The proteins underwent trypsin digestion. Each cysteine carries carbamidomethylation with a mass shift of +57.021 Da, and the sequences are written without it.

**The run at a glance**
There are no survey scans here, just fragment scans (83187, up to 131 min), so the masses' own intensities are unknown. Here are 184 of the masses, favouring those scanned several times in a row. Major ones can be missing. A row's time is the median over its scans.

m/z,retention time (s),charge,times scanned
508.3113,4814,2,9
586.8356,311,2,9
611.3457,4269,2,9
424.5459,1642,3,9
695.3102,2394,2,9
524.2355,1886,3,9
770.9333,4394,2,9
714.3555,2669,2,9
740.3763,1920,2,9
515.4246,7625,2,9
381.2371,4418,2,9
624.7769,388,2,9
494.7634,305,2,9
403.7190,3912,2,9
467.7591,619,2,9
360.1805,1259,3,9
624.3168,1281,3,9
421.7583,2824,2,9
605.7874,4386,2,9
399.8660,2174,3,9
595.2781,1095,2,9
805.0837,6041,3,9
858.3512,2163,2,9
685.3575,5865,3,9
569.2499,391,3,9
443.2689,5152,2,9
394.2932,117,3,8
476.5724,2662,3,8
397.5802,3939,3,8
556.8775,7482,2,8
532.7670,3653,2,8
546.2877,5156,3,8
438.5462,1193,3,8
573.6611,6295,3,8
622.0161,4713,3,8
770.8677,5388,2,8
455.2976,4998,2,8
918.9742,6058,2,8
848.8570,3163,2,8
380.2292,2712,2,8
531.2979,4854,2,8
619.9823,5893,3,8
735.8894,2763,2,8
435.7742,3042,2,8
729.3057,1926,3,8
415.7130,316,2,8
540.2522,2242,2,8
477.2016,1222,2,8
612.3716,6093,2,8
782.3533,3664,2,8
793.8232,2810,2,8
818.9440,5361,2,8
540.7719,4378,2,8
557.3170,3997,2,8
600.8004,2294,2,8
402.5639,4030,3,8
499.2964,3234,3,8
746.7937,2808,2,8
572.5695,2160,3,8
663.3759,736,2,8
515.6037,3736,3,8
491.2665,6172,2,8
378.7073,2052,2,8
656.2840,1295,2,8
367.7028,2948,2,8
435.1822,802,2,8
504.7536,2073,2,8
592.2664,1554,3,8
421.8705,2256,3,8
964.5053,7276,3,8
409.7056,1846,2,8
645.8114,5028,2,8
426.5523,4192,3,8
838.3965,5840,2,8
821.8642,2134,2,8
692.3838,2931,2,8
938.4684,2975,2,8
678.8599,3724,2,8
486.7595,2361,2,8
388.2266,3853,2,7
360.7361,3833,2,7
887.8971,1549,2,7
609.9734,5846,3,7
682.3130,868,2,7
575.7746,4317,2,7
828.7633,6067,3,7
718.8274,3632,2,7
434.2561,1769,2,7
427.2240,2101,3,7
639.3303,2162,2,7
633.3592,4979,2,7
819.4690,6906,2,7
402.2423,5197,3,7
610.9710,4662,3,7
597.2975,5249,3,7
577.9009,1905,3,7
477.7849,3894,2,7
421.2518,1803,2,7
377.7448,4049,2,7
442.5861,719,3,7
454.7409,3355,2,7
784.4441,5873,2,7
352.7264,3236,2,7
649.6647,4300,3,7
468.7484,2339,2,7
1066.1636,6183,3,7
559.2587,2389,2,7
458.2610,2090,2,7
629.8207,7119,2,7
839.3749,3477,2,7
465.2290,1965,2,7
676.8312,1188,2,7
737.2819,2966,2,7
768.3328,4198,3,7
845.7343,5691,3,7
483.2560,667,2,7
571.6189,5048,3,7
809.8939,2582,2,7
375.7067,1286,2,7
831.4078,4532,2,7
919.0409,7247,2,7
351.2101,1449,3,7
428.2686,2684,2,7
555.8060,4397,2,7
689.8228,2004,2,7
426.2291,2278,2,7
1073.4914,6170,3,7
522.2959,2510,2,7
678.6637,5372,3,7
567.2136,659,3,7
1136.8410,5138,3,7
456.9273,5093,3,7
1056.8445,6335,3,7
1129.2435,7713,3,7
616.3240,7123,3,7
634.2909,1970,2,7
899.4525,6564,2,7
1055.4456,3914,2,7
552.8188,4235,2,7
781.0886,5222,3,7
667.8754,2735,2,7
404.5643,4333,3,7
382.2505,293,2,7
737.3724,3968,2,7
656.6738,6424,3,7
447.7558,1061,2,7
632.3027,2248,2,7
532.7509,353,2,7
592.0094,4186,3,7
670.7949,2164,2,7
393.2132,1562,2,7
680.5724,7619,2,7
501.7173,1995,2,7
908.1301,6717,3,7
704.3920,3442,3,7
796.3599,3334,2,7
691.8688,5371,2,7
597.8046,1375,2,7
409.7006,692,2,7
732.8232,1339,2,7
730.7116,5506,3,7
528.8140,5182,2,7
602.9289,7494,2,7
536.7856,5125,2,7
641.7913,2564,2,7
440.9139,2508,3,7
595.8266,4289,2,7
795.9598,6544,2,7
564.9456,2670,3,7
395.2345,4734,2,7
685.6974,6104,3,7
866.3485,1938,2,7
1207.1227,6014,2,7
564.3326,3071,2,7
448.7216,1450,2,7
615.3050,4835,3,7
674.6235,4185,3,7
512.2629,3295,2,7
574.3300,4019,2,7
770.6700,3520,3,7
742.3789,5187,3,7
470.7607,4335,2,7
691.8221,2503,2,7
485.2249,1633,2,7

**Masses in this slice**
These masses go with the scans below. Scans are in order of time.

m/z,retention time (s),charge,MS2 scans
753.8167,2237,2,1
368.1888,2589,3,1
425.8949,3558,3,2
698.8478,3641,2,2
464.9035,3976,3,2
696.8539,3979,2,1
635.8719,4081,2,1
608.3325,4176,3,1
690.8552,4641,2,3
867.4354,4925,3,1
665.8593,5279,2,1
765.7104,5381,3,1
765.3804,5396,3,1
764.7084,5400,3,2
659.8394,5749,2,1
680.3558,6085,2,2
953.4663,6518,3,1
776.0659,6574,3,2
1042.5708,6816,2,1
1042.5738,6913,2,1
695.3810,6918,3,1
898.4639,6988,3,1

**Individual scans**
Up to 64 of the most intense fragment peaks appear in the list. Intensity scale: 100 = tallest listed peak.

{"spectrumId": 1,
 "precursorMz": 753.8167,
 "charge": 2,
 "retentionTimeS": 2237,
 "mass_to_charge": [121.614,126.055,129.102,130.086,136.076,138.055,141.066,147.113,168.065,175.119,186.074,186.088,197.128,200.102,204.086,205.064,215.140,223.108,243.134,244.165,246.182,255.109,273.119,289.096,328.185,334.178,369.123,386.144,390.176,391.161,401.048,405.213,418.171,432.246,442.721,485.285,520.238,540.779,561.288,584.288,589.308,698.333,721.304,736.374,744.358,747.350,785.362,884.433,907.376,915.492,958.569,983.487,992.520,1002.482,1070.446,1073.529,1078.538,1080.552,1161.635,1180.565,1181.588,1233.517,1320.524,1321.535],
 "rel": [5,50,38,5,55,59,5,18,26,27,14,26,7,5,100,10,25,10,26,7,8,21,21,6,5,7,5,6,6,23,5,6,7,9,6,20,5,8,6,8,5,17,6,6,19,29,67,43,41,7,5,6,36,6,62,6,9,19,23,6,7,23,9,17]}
Interpretation: ANSYYCGEEGEVK as its M+1 isotope
Confidence: 99%
Explained peaks: 147.113 [y1] | 246.182 [y2] | 432.246 [y4] | 561.288 [y5] | 747.350 [y7] | 907.376 [y8] | 1070.446 [y9] | 1233.517 [y10] | 186.088 [b2] | 273.119 [b3] | 129.102 [y1-H2O] | 130.086 [y1-NH3] | 255.109 [b3-H2O] | 418.171 [b4-H2O] | 136.076 [imm. Y]

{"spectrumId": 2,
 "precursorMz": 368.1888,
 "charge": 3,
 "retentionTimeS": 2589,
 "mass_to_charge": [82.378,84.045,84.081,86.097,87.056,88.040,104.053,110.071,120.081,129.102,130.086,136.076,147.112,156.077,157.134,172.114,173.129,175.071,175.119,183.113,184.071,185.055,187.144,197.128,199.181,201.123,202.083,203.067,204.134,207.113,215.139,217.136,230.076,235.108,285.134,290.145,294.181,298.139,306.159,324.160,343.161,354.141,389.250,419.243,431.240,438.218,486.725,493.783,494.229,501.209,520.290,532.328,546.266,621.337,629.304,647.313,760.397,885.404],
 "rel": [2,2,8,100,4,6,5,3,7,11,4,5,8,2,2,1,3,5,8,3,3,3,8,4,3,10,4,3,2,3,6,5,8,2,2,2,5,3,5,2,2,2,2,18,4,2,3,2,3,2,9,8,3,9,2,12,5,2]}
Interpretation: LNDLNDRDK
Confidence: 45%
Explained peaks: 147.112 [y1] | 647.313 [y5] | 324.160 [y5 2+] | 760.397 [y6] | 438.218 [y7 2+] | 343.161 [b3] | 129.102 [y1-H2O] | 130.086 [y1-NH3] | 629.304 [y5-H2O] | 486.725 [y8-NH3 2+] | 501.209 [internal NDRD] | 84.081 [imm. K-NH3] | 86.097 [imm. L/I] | 87.056 [imm. N] | 88.040 [imm. D]

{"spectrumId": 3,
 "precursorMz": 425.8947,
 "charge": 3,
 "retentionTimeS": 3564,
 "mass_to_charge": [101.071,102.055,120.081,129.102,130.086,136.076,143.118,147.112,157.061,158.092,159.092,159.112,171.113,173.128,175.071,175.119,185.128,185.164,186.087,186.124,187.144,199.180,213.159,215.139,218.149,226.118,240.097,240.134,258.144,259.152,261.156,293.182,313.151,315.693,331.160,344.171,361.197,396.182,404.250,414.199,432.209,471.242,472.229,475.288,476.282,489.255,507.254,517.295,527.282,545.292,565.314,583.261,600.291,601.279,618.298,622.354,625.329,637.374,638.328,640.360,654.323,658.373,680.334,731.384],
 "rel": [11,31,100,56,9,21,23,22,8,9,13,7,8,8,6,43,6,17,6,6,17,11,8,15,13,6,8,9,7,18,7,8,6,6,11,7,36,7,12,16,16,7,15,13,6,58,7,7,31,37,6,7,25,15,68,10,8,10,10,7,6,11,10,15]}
Interpretation: SDKTILEQWR
Confidence: 99%
Explained peaks: 175.119 [y1] | 361.197 [y2] | 489.255 [y3] | 618.298 [y4] | 731.384 [y5] | 331.160 [b3] | 432.209 [b4] | 545.292 [b5] | 658.373 [b6] | 158.092 [y1-NH3] | 344.171 [y2-NH3] | 471.242 [y3-H2O] | 472.229 [y3-NH3] | 600.291 [y4-H2O] | 313.151 [b3-H2O] | 414.199 [b4-H2O] | 527.282 [b5-H2O] | 640.360 [b6-H2O] | 175.071 [a2] | 517.295 [a5] | 187.144 [internal TI-CO] | 215.139 [internal TI] | 101.071 [imm. Q] | 102.055 [imm. E] | 159.092 [imm. W]

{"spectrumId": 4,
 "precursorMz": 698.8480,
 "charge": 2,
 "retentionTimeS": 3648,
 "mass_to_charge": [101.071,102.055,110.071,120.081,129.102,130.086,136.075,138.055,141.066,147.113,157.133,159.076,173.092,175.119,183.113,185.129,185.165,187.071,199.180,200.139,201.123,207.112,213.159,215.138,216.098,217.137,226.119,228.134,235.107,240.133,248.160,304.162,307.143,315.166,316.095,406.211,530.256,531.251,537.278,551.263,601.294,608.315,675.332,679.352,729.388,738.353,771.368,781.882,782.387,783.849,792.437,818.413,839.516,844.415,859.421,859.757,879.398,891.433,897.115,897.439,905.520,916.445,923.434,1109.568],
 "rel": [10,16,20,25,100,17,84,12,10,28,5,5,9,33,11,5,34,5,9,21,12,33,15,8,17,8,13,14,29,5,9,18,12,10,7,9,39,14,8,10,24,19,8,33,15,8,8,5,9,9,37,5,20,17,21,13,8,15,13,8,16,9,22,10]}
Interpretation: GTEGM[Oxidation]ILAAQYAR
Confidence: 99%
Explained peaks: 175.119 [y1] | 537.278 [y4] | 608.315 [y5] | 679.352 [y6] | 792.437 [y7] | 905.520 [y8] | 1109.568 [y10] | 159.076 [b2] | 141.066 [b2-H2O] | 771.368 [b8-H2O] | 101.071 [imm. Q] | 102.055 [imm. E] | 136.075 [imm. Y]

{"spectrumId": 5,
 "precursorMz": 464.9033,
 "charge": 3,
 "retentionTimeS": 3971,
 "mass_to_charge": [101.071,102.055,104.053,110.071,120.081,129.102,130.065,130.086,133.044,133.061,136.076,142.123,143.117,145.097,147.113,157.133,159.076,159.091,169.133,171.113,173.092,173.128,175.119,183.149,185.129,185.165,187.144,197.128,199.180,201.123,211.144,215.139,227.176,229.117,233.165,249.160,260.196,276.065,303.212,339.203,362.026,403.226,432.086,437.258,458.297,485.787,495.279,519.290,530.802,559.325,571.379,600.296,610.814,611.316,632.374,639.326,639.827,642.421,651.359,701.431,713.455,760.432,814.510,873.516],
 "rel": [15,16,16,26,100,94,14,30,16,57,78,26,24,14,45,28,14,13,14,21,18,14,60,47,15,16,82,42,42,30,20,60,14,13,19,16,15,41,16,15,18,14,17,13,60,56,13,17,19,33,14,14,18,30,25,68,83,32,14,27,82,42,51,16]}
Interpretation: DCFPIQLSEKR
Confidence: 99%
Explained peaks: 175.119 [y1] | 303.212 [y2] | 519.290 [y4] | 632.374 [y5] | 760.432 [y6] | 873.516 [y7] | 437.258 [y7 2+] | 485.787 [y8 2+] | 559.325 [y9 2+] | 276.065 [b2] | 339.203 [internal PIQ] | 101.071 [imm. Q] | 102.055 [imm. E] | 120.081 [imm. F] | 133.044 [imm. C(cam)]
Probable co-eluting peptide: ITAALPTIK [z=2] - 147.113 [y1] | 215.139 [b2] | 260.196 [y2] | 458.297 [y4] | 571.379 [y5] | 642.421 [y6] | 713.455 [y7]

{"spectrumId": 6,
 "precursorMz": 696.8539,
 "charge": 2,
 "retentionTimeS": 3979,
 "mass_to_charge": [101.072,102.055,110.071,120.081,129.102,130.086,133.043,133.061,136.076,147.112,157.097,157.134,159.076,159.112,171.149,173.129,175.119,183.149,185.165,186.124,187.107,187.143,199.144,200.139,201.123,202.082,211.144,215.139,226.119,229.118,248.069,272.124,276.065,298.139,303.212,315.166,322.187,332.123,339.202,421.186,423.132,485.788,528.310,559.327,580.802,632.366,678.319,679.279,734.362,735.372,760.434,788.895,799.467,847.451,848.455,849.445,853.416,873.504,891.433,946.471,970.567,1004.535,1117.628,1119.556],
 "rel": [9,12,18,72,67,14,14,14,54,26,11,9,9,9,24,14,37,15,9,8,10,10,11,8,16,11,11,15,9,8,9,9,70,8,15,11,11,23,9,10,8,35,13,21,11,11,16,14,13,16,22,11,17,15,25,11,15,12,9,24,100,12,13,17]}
Same neutral mass as scan 5, at another charge and at about the same time. Recurring here: scan 5's b2, y1, y2, y5, y6, y7, y8 2+ and y9 2+.
Interpretation: DCFPIQLSEKR
Confidence: 99%
Explained peaks: 175.119 [y1] | 303.212 [y2] | 632.366 [y5] | 760.434 [y6] | 873.504 [y7] | 970.567 [y8] | 485.788 [y8 2+] | 1117.628 [y9] | 559.327 [y9 2+] | 276.065 [b2] | 423.132 [b3] | 248.069 [a2] | 339.202 [internal PIQ] | 101.072 [imm. Q] | 102.055 [imm. E] | 120.081 [imm. F] | 133.043 [imm. C(cam)]

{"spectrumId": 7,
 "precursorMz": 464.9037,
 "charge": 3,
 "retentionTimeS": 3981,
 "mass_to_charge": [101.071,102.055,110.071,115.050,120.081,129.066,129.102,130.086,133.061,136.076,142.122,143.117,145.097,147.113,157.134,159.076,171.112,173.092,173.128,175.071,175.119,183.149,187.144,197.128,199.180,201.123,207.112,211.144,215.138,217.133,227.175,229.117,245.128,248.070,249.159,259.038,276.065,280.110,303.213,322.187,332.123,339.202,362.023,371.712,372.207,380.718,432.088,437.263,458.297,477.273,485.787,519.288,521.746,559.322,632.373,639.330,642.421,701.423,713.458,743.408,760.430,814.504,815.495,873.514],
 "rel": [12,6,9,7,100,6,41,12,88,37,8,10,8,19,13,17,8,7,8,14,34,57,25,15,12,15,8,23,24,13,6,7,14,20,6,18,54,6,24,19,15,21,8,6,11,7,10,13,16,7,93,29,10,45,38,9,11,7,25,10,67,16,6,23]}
Same precursor as scan 5 and at about the same time. Recurring here: scan 5's y2, y4, y5, y6, y7, y7 2+, y8 2+ and y9 2+.
Interpretation: DCFPIQLSEKR
Confidence: 99%
Explained peaks: 175.119 [y1] | 303.213 [y2] | 519.288 [y4] | 632.373 [y5] | 760.430 [y6] | 380.718 [y6 2+] | 873.514 [y7] | 437.263 [y7 2+] | 485.787 [y8 2+] | 559.322 [y9 2+] | 639.330 [y10 2+] | 276.065 [b2] | 743.408 [y6-NH3] | 371.712 [y6-H2O 2+] | 372.207 [y6-NH3 2+] | 477.273 [y8-NH3 2+] | 248.070 [a2] | 173.128 [internal LS-CO] | 183.149 [internal PI-CO] | 201.123 [internal LS] | 211.144 [internal PI] | 217.133 [internal FP-CO] | 245.128 [internal FP] | 339.202 [internal PIQ] | 101.071 [imm. Q] | 102.055 [imm. E] | 120.081 [imm. F]
Probable co-eluting peptide: ITAALPTIK [z=2] - 147.113 [y1] | 215.138 [b2] | 458.297 [y4] | 642.421 [y6] | 713.458 [y7] | 814.504 [y8]

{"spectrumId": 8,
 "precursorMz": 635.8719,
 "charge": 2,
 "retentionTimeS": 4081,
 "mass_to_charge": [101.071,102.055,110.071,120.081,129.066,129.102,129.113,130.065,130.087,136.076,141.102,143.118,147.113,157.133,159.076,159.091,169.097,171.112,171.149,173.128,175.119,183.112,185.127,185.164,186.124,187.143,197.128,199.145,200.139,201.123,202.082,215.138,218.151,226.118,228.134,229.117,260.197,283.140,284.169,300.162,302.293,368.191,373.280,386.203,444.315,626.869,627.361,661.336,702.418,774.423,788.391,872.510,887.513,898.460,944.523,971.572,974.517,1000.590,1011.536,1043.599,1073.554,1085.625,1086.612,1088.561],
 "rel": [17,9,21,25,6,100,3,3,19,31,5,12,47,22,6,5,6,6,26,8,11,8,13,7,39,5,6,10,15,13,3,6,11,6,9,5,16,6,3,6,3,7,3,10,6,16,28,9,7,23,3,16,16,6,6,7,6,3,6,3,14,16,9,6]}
Interpretation: GKNVDEALAILK
Confidence: 99%
Explained peaks: 147.113 [y1] | 260.197 [y2] | 373.280 [y3] | 444.315 [y4] | 872.510 [y8] | 971.572 [y9] | 1085.625 [y10] | 186.124 [b2] | 300.162 [b3] | 898.460 [b9] | 1011.536 [b10] | 129.102 [y1-H2O] | 130.087 [y1-NH3] | 169.097 [b2-NH3] | 283.140 [b3-NH3] | 626.869 [precursor-H2O 2+] | 627.361 [precursor-NH3 2+] | 102.055 [imm. E]

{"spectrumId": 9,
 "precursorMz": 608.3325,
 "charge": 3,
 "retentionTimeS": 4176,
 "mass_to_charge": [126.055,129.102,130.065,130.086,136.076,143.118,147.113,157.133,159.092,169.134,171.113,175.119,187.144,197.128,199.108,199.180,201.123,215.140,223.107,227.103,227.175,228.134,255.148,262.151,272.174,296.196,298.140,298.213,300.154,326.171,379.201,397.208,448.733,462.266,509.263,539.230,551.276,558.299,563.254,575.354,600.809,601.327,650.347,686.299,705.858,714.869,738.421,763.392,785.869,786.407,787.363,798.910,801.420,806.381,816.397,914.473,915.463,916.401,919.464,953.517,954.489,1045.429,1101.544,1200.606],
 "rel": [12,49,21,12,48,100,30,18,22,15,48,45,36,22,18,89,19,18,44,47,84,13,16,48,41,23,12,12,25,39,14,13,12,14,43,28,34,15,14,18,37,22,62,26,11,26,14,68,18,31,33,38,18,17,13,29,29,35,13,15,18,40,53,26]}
Interpretation: none found

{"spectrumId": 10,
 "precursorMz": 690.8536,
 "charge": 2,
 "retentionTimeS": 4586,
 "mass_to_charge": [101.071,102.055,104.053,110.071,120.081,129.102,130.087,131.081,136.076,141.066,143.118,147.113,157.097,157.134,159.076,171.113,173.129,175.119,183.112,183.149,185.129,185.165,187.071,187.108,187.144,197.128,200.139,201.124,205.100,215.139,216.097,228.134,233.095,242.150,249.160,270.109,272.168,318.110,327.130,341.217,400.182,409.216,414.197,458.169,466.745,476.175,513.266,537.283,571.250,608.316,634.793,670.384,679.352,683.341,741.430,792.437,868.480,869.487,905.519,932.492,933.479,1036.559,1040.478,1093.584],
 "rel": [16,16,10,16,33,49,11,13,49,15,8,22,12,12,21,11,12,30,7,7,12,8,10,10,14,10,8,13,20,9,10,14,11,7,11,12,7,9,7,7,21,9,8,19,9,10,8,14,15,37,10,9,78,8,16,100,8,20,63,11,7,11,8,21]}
Relative to scan 4, this peptide measures about 15.99 Da lighter. Recurring here: that scan's b2, y1, y4, y5, y6, y7 and y8. Shifted by that mass: scan 4's y10 to 1093.584.
Interpretation: GTEGMILAAQYAR
Confidence: 99%
Explained peaks: 175.119 [y1] | 409.216 [y3] | 537.283 [y4] | 608.316 [y5] | 679.352 [y6] | 792.437 [y7] | 905.519 [y8] | 1036.559 [y9] | 1093.584 [y10] | 159.076 [b2] | 476.175 [b5] | 141.066 [b2-H2O] | 270.109 [b3-H2O] | 327.130 [b4-H2O] | 458.169 [b5-H2O] | 571.250 [b6-H2O] | 131.081 [a2] | 157.134 [internal LA-CO] | 185.129 [internal LA] | 187.071 [internal EG] | 318.110 [internal EGM] | 101.071 [imm. Q] | 102.055 [imm. E] | 104.053 [imm. M] | 136.076 [imm. Y]

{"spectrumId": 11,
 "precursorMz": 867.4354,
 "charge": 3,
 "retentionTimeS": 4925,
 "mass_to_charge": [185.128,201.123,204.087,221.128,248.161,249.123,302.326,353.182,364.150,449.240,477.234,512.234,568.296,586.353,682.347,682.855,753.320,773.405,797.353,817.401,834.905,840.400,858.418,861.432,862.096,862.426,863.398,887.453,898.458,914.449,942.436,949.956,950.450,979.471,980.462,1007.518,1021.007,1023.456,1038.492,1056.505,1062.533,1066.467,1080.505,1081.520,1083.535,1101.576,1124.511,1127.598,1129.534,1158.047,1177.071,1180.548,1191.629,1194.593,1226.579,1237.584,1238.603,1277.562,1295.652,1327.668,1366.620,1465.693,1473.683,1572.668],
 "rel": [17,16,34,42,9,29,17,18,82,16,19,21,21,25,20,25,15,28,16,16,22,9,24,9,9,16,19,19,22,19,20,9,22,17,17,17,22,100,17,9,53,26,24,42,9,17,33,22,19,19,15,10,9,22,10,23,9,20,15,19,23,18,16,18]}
Interpretation: TFDIPKPAHQVELTPEMQEAYR
Confidence: 99%
Explained peaks: 797.353 [y6] | 1023.456 [y8] | 512.234 [y8 2+] | 1124.511 [y9] | 1237.584 [y10] | 1366.620 [y11] | 1465.693 [y12] | 949.956 [y16 2+] | 1062.533 [y18 2+] | 249.123 [b2] | 364.150 [b3] | 477.234 [b4] | 1007.518 [b9] | 568.296 [b10 2+] | 682.347 [b12 2+] | 221.128 [a2] | 449.240 [a4] | 861.432 [precursor-H2O 3+]

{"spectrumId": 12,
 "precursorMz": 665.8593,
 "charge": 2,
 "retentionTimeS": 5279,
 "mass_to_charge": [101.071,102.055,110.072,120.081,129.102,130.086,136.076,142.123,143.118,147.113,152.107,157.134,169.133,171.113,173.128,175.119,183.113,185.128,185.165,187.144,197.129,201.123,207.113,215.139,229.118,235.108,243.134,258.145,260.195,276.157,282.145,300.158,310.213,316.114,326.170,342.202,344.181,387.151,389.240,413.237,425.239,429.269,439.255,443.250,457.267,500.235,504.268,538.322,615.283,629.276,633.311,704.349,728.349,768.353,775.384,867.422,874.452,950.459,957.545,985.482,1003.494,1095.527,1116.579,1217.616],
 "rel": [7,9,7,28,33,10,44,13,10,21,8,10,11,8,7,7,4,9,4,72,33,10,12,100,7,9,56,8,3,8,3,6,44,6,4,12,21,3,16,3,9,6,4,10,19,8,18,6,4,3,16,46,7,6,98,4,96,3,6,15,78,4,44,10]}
Interpretation: LTIEVAAEDLEK
Confidence: 99%
Explained peaks: 147.113 [y1] | 276.157 [y2] | 389.240 [y3] | 504.268 [y4] | 633.311 [y5] | 704.349 [y6] | 775.384 [y7] | 874.452 [y8] | 1003.494 [y9] | 1116.579 [y10] | 1217.616 [y11] | 215.139 [b2] | 457.267 [b4] | 129.102 [y1-H2O] | 130.086 [y1-NH3] | 258.145 [y2-H2O] | 985.482 [y9-H2O] | 197.129 [b2-H2O] | 310.213 [b3-H2O] | 439.255 [b4-H2O] | 538.322 [b5-H2O] | 187.144 [a2] | 429.269 [a4] | 143.118 [internal VA-CO] | 171.113 [internal VA] | 201.123 [internal EV-CO] | 229.118 [internal EV] | 243.134 [internal IE] | 282.145 [internal EVA-H2O] | 300.158 [internal EVA] | 316.114 [internal AED] | 326.170 [internal TIE-H2O] | 342.202 [internal IEV] | 344.181 [internal TIE] | 387.151 [internal AAED] | 413.237 [internal IEVA] | 443.250 [internal TIEV] | 102.055 [imm. E]

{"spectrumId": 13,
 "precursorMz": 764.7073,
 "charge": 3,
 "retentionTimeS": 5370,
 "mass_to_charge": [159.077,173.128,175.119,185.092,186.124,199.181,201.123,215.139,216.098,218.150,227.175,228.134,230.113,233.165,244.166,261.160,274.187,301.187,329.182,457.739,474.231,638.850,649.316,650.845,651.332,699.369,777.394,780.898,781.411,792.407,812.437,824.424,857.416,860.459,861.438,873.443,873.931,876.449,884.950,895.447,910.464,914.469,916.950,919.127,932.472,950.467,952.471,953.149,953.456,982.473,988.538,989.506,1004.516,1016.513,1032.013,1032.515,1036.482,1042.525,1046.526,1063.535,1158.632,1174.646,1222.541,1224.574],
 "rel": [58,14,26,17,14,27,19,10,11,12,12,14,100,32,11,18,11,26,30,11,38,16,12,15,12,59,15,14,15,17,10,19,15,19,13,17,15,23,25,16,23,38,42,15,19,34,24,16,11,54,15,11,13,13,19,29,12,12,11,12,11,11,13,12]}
Interpretation: TGAVMSYMNYGIKPDIVSM[Oxidation]AK
Confidence: 70%
Also possible: TGAVMSYM[Oxidation]NYGIKPDIVSMAK - 20%
Same sequence; the site is what is uncertain.
Explained peaks (best match): 218.150 [y2] | 876.449 [y8] | 1174.646 [y11] | 873.443 [y15 2+] | 916.950 [y16 2+] | 982.473 [y17 2+] | 1032.013 [y18 2+] | 159.077 [b2] | 230.113 [b3] | 329.182 [b4] | 201.123 [y2-NH3] | 884.950 [y16-CH4SO 2+] | 950.467 [y17-CH4SO 2+] | 301.187 [a4] | 228.134 [internal GAV] | 1032.515 [y18 2+ 13C]

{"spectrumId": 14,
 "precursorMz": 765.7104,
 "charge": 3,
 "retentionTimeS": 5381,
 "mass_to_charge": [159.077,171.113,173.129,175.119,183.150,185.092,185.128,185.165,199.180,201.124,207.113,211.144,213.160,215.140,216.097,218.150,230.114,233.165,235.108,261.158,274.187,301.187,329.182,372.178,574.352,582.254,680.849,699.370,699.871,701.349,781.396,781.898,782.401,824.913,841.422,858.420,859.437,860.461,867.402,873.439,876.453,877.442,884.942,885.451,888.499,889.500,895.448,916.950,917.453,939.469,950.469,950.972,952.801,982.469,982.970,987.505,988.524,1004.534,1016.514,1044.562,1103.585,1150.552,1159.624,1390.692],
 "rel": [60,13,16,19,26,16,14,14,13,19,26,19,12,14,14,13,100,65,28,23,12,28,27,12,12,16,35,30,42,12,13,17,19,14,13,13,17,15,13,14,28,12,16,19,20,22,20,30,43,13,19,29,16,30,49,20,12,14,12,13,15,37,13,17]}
Interpretation: TGAVMSYMNYGIKPDIVSM[Oxidation]AK as its M+3 isotope
Confidence: 80%
Also possible: TGAVMSYM[Oxidation]NYGIKPDIVSMAK as its M+3 isotope - 5%
Same sequence; the site is what is uncertain.
Explained peaks (best match): 218.150 [y2] | 876.453 [y8] | 873.439 [y15 2+] | 916.950 [y16 2+] | 982.469 [y17 2+] | 159.077 [b2] | 230.114 [b3] | 329.182 [b4] | 201.124 [y2-NH3] | 950.469 [y17-CH4SO 2+] | 301.187 [a4] | 917.453 [y16 2+ 13C] | 950.972 [y17-CH4SO 2+ 13C] | 982.970 [y17 2+ 13C]

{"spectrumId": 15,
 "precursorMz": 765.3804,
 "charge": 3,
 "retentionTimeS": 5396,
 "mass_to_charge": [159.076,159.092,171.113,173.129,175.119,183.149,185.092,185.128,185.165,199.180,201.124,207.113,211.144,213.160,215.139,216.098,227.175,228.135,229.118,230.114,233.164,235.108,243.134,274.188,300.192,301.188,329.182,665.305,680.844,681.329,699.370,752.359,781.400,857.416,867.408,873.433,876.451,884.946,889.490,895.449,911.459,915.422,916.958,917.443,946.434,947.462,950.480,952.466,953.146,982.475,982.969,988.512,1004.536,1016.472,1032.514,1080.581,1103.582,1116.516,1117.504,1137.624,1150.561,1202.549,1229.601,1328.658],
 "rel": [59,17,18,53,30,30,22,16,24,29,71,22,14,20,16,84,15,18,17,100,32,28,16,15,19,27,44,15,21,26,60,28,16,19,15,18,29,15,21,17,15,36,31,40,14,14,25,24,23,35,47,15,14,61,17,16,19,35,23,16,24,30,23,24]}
Interpretation: TGAVMSYMNYGIKPDIVSM[Oxidation]AK as its M+2 isotope
Confidence: 80%
Explained peaks: 876.451 [y8] | 1004.536 [y9] | 873.433 [y15 2+] | 916.958 [y16 2+] | 982.475 [y17 2+] | 159.076 [b2] | 230.114 [b3] | 329.182 [b4] | 201.124 [y2-NH3] | 884.946 [y16-CH4SO 2+] | 301.188 [a4] | 228.135 [internal GAV] | 300.192 [internal IVS] | 982.969 [y17 2+ 13C]

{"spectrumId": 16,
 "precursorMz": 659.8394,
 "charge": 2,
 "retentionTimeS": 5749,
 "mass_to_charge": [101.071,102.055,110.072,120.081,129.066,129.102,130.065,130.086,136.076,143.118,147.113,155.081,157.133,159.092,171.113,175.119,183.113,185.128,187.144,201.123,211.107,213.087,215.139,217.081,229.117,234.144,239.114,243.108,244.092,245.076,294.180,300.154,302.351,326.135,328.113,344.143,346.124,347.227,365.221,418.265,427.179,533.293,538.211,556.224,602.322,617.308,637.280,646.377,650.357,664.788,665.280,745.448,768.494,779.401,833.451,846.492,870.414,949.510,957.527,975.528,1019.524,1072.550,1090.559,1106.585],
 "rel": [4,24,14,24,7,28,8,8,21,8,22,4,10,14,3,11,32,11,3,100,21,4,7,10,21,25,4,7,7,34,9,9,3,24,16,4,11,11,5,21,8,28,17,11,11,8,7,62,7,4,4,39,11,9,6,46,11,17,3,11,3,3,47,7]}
Interpretation: EVDETVLDALSK
Confidence: 99%
Explained peaks: 147.113 [y1] | 234.144 [y2] | 347.227 [y3] | 418.265 [y4] | 533.293 [y5] | 646.377 [y6] | 745.448 [y7] | 846.492 [y8] | 975.528 [y9] | 1090.559 [y10] | 229.117 [b2] | 344.143 [b3] | 129.102 [y1-H2O] | 130.086 [y1-NH3] | 957.527 [y9-H2O] | 1072.550 [y10-H2O] | 211.107 [b2-H2O] | 326.135 [b3-H2O] | 556.224 [b5-H2O] | 102.055 [a1] | 201.123 [a2] | 157.133 [internal AL-CO] | 185.128 [internal AL] | 217.081 [internal DE-CO] | 245.076 [internal DE] | 300.154 [internal LDA] | 328.113 [internal DET-H2O] | 346.124 [internal DET]

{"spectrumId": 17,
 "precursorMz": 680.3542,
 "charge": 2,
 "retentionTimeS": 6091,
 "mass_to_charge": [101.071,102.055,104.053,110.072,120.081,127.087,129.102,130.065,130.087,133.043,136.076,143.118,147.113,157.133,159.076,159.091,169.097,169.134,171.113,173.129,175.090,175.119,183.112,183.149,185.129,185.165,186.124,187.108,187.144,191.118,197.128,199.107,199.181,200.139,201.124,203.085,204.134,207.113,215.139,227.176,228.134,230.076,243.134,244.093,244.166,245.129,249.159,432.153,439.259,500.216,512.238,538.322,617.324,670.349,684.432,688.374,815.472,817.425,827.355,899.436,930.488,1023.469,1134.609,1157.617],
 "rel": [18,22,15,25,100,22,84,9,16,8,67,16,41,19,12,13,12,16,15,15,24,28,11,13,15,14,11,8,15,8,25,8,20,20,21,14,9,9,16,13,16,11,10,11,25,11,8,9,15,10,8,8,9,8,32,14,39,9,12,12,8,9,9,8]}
Interpretation: AMDNIMPVLEVK
Confidence: 90%
Explained peaks: 147.113 [y1] | 684.432 [y6] | 815.472 [y7] | 1157.617 [y10] | 203.085 [b2] | 432.153 [b4] | 129.102 [y1-H2O] | 130.087 [y1-NH3] | 175.090 [a2] | 102.055 [imm. E] | 104.053 [imm. M]

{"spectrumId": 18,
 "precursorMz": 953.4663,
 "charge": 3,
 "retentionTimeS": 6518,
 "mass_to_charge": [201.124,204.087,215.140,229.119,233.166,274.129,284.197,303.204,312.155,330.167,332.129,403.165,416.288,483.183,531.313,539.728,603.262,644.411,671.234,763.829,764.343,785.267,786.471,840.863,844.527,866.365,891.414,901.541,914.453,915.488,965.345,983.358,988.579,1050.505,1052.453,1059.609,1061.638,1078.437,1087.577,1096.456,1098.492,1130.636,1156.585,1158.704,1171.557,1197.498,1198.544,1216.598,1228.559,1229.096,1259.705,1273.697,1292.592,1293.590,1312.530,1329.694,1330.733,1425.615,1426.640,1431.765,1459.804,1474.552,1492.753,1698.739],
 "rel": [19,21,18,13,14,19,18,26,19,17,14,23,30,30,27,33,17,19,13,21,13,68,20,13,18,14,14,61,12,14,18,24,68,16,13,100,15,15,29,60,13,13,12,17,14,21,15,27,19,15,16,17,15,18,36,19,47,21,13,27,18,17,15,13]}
Interpretation: HDESSDNPTLTDLTGDVASGSIIDLGVK as its M+2 isotope
Confidence: 99%
Explained peaks: 303.204 [y3] | 416.288 [y4] | 531.313 [y5] | 844.527 [y8] | 901.541 [y9] | 988.579 [y10] | 1059.609 [y11] | 1273.697 [y13] | 1330.733 [y14] | 1431.765 [y15] | 671.234 [b6] | 785.267 [b7] | 983.358 [b9] | 1096.456 [b10] | 1197.498 [b11] | 1312.530 [b12] | 1425.615 [b13] | 763.829 [b14 2+] | 1698.739 [b16] | 965.345 [b9-H2O] | 483.183 [b9-H2O 2+] | 1078.437 [b10-H2O] | 539.728 [b10-H2O 2+] | 840.863 [b16-H2O 2+] | 1098.492 [b22-NH3 2+] | 201.124 [internal SI] | 215.140 [internal TL] | 229.119 [internal DL] | 312.155 [internal LTD-H2O] | 330.167 [internal LTD]

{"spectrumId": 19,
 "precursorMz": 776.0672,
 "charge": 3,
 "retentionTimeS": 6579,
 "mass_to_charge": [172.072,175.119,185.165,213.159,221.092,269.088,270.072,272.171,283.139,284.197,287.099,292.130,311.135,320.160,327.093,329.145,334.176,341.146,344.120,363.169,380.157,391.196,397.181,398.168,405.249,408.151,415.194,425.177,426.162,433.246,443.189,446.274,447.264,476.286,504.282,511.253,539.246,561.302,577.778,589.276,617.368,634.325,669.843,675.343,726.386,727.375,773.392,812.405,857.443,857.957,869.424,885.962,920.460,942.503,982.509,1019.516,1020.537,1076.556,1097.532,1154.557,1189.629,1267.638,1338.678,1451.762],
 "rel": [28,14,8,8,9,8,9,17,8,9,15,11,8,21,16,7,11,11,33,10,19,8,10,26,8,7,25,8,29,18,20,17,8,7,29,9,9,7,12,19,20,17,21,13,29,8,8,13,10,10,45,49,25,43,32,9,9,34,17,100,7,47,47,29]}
Interpretation: NGDGVIGYVLAIGDIGHNDSIAR
Confidence: 99%
Explained peaks: 175.119 [y1] | 446.274 [y4] | 561.302 [y5] | 675.343 [y6] | 812.405 [y7] | 869.424 [y8] | 982.509 [y9] | 1097.532 [y10] | 1154.557 [y11] | 577.778 [y11 2+] | 1267.638 [y12] | 634.325 [y12 2+] | 1338.678 [y13] | 669.843 [y13 2+] | 1451.762 [y14] | 726.386 [y14 2+] | 857.443 [y16 2+] | 885.962 [y17 2+] | 942.503 [y18 2+] | 172.072 [b2] | 287.099 [b3] | 344.120 [b4] | 443.189 [b5] | 269.088 [b3-H2O] | 270.072 [b3-NH3] | 327.093 [b4-NH3] | 425.177 [b5-H2O] | 426.162 [b5-NH3] | 539.246 [b6-NH3] | 415.194 [a5] | 185.165 [internal VI-CO] | 213.159 [internal VI] | 221.092 [internal GY] | 284.197 [internal VLA] | 320.160 [internal GYV] | 329.145 [internal GDGV] | 334.176 [internal IGY] | 433.246 [internal VIGY] | 447.264 [internal YVLA]

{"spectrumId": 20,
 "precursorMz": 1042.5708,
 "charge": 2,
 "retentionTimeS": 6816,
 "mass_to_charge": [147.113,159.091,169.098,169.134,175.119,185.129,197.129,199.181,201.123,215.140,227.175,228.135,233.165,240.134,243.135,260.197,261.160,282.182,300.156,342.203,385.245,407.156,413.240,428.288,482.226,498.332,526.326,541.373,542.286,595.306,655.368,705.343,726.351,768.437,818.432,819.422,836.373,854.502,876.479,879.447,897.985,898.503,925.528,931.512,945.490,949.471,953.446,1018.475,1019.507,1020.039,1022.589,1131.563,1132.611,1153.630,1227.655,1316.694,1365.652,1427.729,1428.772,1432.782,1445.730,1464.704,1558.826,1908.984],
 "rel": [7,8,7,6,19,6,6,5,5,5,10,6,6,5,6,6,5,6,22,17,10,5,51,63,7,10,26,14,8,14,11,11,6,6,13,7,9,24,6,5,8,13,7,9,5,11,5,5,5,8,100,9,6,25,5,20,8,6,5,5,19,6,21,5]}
Interpretation: LLDAILEYMPAPTDIPAIK
Confidence: 99%
Explained peaks: 147.113 [y1] | 260.197 [y2] | 428.288 [y4] | 541.373 [y5] | 854.502 [y8] | 925.528 [y9] | 1022.589 [y10] | 1153.630 [y11] | 1316.694 [y12] | 1445.730 [y13] | 1558.826 [y14] | 227.175 [b2] | 342.203 [b3] | 413.240 [b4] | 526.326 [b5] | 931.512 [b8] | 1427.729 [y13-H2O] | 199.181 [a2] | 385.245 [a4] | 498.332 [a5] | 169.098 [internal PA] | 185.129 [internal AI] | 215.140 [internal LE-CO] | 243.135 [internal LE] | 282.182 [internal IPA] | 300.156 [internal LDA] | 482.226 [internal PAPTD] | 595.306 [internal PAPTDI]

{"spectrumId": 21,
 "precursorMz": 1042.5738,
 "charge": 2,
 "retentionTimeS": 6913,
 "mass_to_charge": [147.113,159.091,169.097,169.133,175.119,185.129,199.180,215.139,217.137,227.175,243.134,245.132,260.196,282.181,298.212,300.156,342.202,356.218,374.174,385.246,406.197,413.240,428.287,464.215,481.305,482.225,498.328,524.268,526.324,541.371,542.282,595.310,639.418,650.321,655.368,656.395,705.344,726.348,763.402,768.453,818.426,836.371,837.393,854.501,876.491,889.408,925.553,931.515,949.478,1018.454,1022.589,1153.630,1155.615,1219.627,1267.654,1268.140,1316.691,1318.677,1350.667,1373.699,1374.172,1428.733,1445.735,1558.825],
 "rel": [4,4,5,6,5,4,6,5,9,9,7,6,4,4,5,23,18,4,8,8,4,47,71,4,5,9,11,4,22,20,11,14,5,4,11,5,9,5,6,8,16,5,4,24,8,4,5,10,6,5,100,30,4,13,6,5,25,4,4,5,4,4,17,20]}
Same precursor as scan 20, but 2 min later. Recurring here: that scan's y4, y5, y8, y10, y11, y12, y13 and y14.
Interpretation: LLDAILEYMPAPTDIPAIK
Confidence: 99%
Explained peaks: 147.113 [y1] | 260.196 [y2] | 428.287 [y4] | 541.371 [y5] | 656.395 [y6] | 854.501 [y8] | 1022.589 [y10] | 1153.630 [y11] | 1316.691 [y12] | 1445.735 [y13] | 1558.825 [y14] | 227.175 [b2] | 342.202 [b3] | 413.240 [b4] | 526.324 [b5] | 768.453 [b7] | 931.515 [b8] | 1428.733 [b13] | 199.180 [a2] | 385.246 [a4] | 498.328 [a5] | 169.097 [internal PA] | 185.129 [internal AI] | 215.139 [internal LE-CO] | 243.134 [internal LE] | 282.181 [internal IPA] | 298.212 [internal AIL] | 300.156 [internal LDA] | 356.218 [internal ILE] | 406.197 [internal LEY] | 482.225 [internal PAPTD] | 524.268 [internal PTDIP] | 595.310 [internal PAPTDI]

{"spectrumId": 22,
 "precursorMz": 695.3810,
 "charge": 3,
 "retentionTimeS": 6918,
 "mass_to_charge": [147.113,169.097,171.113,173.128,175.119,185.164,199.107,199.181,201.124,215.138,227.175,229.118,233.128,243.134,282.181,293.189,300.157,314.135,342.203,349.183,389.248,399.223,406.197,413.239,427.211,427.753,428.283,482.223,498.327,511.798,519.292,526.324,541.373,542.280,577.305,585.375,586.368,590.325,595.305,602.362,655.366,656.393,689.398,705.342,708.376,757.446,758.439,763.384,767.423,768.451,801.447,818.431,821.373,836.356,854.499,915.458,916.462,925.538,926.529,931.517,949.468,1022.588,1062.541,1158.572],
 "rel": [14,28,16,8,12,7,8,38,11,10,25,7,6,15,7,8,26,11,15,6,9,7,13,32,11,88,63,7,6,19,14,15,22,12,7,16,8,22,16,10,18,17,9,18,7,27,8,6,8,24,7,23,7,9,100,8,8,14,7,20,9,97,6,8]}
Same neutral mass as scan 20, in a different charge state, but 2 min later. Shared peaks include that scan's b5, b8, y1, y4, y5, y8, y9 and y10.
Interpretation: LLDAILEYMPAPTDIPAIK
Confidence: 99%
Explained peaks: 147.113 [y1] | 428.283 [y4] | 541.373 [y5] | 656.393 [y6] | 757.446 [y7] | 854.499 [y8] | 427.753 [y8 2+] | 925.538 [y9] | 1022.588 [y10] | 511.798 [y10 2+] | 227.175 [b2] | 342.203 [b3] | 413.239 [b4] | 526.324 [b5] | 768.451 [b7] | 931.517 [b8] | 199.181 [a2] | 498.327 [a5] | 169.097 [internal PA] | 171.113 [internal PT-CO] | 199.107 [internal PT] | 201.124 [internal LD-CO] | 215.138 [internal LE-CO] | 229.118 [internal LD] | 243.134 [internal LE] | 282.181 [internal IPA] | 300.157 [internal LDA] | 314.135 [internal PTD] | 406.197 [internal LEY] | 482.223 [internal PAPTD] | 595.305 [internal PAPTDI]

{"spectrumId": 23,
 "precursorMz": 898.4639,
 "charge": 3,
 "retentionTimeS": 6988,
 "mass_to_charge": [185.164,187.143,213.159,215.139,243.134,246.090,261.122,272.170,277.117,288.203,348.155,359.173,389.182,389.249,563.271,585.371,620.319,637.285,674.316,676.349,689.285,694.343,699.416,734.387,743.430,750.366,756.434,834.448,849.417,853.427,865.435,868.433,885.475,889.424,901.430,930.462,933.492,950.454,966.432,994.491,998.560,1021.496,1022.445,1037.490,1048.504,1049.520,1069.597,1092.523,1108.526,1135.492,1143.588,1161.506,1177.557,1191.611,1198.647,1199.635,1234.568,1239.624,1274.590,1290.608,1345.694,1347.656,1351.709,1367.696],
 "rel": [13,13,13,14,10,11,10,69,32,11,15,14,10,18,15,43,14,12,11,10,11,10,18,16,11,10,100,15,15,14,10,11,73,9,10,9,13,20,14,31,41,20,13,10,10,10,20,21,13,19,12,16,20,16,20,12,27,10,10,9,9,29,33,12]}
Interpretation: VLPYQQGDFEGLFEALEGNPVTIR as its M+1 isotope
Confidence: 99%
Explained peaks: 288.203 [y2] | 389.249 [y3] | 585.371 [y5] | 699.416 [y6] | 756.434 [y7] | 885.475 [y8] | 998.560 [y9] | 1069.597 [y10] | 1198.647 [y11] | 1345.694 [y12] | 213.159 [b2] | 901.430 [b8] | 1048.504 [b9] | 1177.557 [b10] | 1234.568 [b11] | 1347.656 [b12] | 185.164 [a2] | 348.155 [internal FEA] | 389.182 [internal PYQ] | 689.285 [internal PYQQGD]

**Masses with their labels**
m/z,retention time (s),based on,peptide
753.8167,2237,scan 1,ANSYYCGEEGEVK as its M+1 isotope
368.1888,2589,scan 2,LNDLNDRDK (only a guess)
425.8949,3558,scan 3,SDKTILEQWR
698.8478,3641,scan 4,GTEGM[Oxidation]ILAAQYAR
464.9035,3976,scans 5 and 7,DCFPIQLSEKR
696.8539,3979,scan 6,DCFPIQLSEKR
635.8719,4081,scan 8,GKNVDEALAILK
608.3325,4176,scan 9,not assigned
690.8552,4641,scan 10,GTEGMILAAQYAR
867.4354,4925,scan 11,TFDIPKPAHQVELTPEMQEAYR
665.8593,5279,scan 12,LTIEVAAEDLEK
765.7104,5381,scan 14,TGAVMSYMNYGIKPDIVSM[Oxidation]AK as its M+3 isotope (site uncertain)
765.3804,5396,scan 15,TGAVMSYMNYGIKPDIVSM[Oxidation]AK as its M+2 isotope (uncertain)
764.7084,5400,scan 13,TGAVMSYMNYGIKPDIVSM[Oxidation]AK (site uncertain)
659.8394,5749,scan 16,EVDETVLDALSK
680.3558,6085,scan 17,AMDNIMPVLEVK
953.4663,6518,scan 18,HDESSDNPTLTDLTGDVASGSIIDLGVK as its M+2 isotope
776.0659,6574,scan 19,NGDGVIGYVLAIGDIGHNDSIAR
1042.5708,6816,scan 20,LLDAILEYMPAPTDIPAIK
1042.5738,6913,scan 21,LLDAILEYMPAPTDIPAIK
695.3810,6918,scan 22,LLDAILEYMPAPTDIPAIK
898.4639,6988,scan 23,VLPYQQGDFEGLFEALEGNPVTIR as its M+1 isotope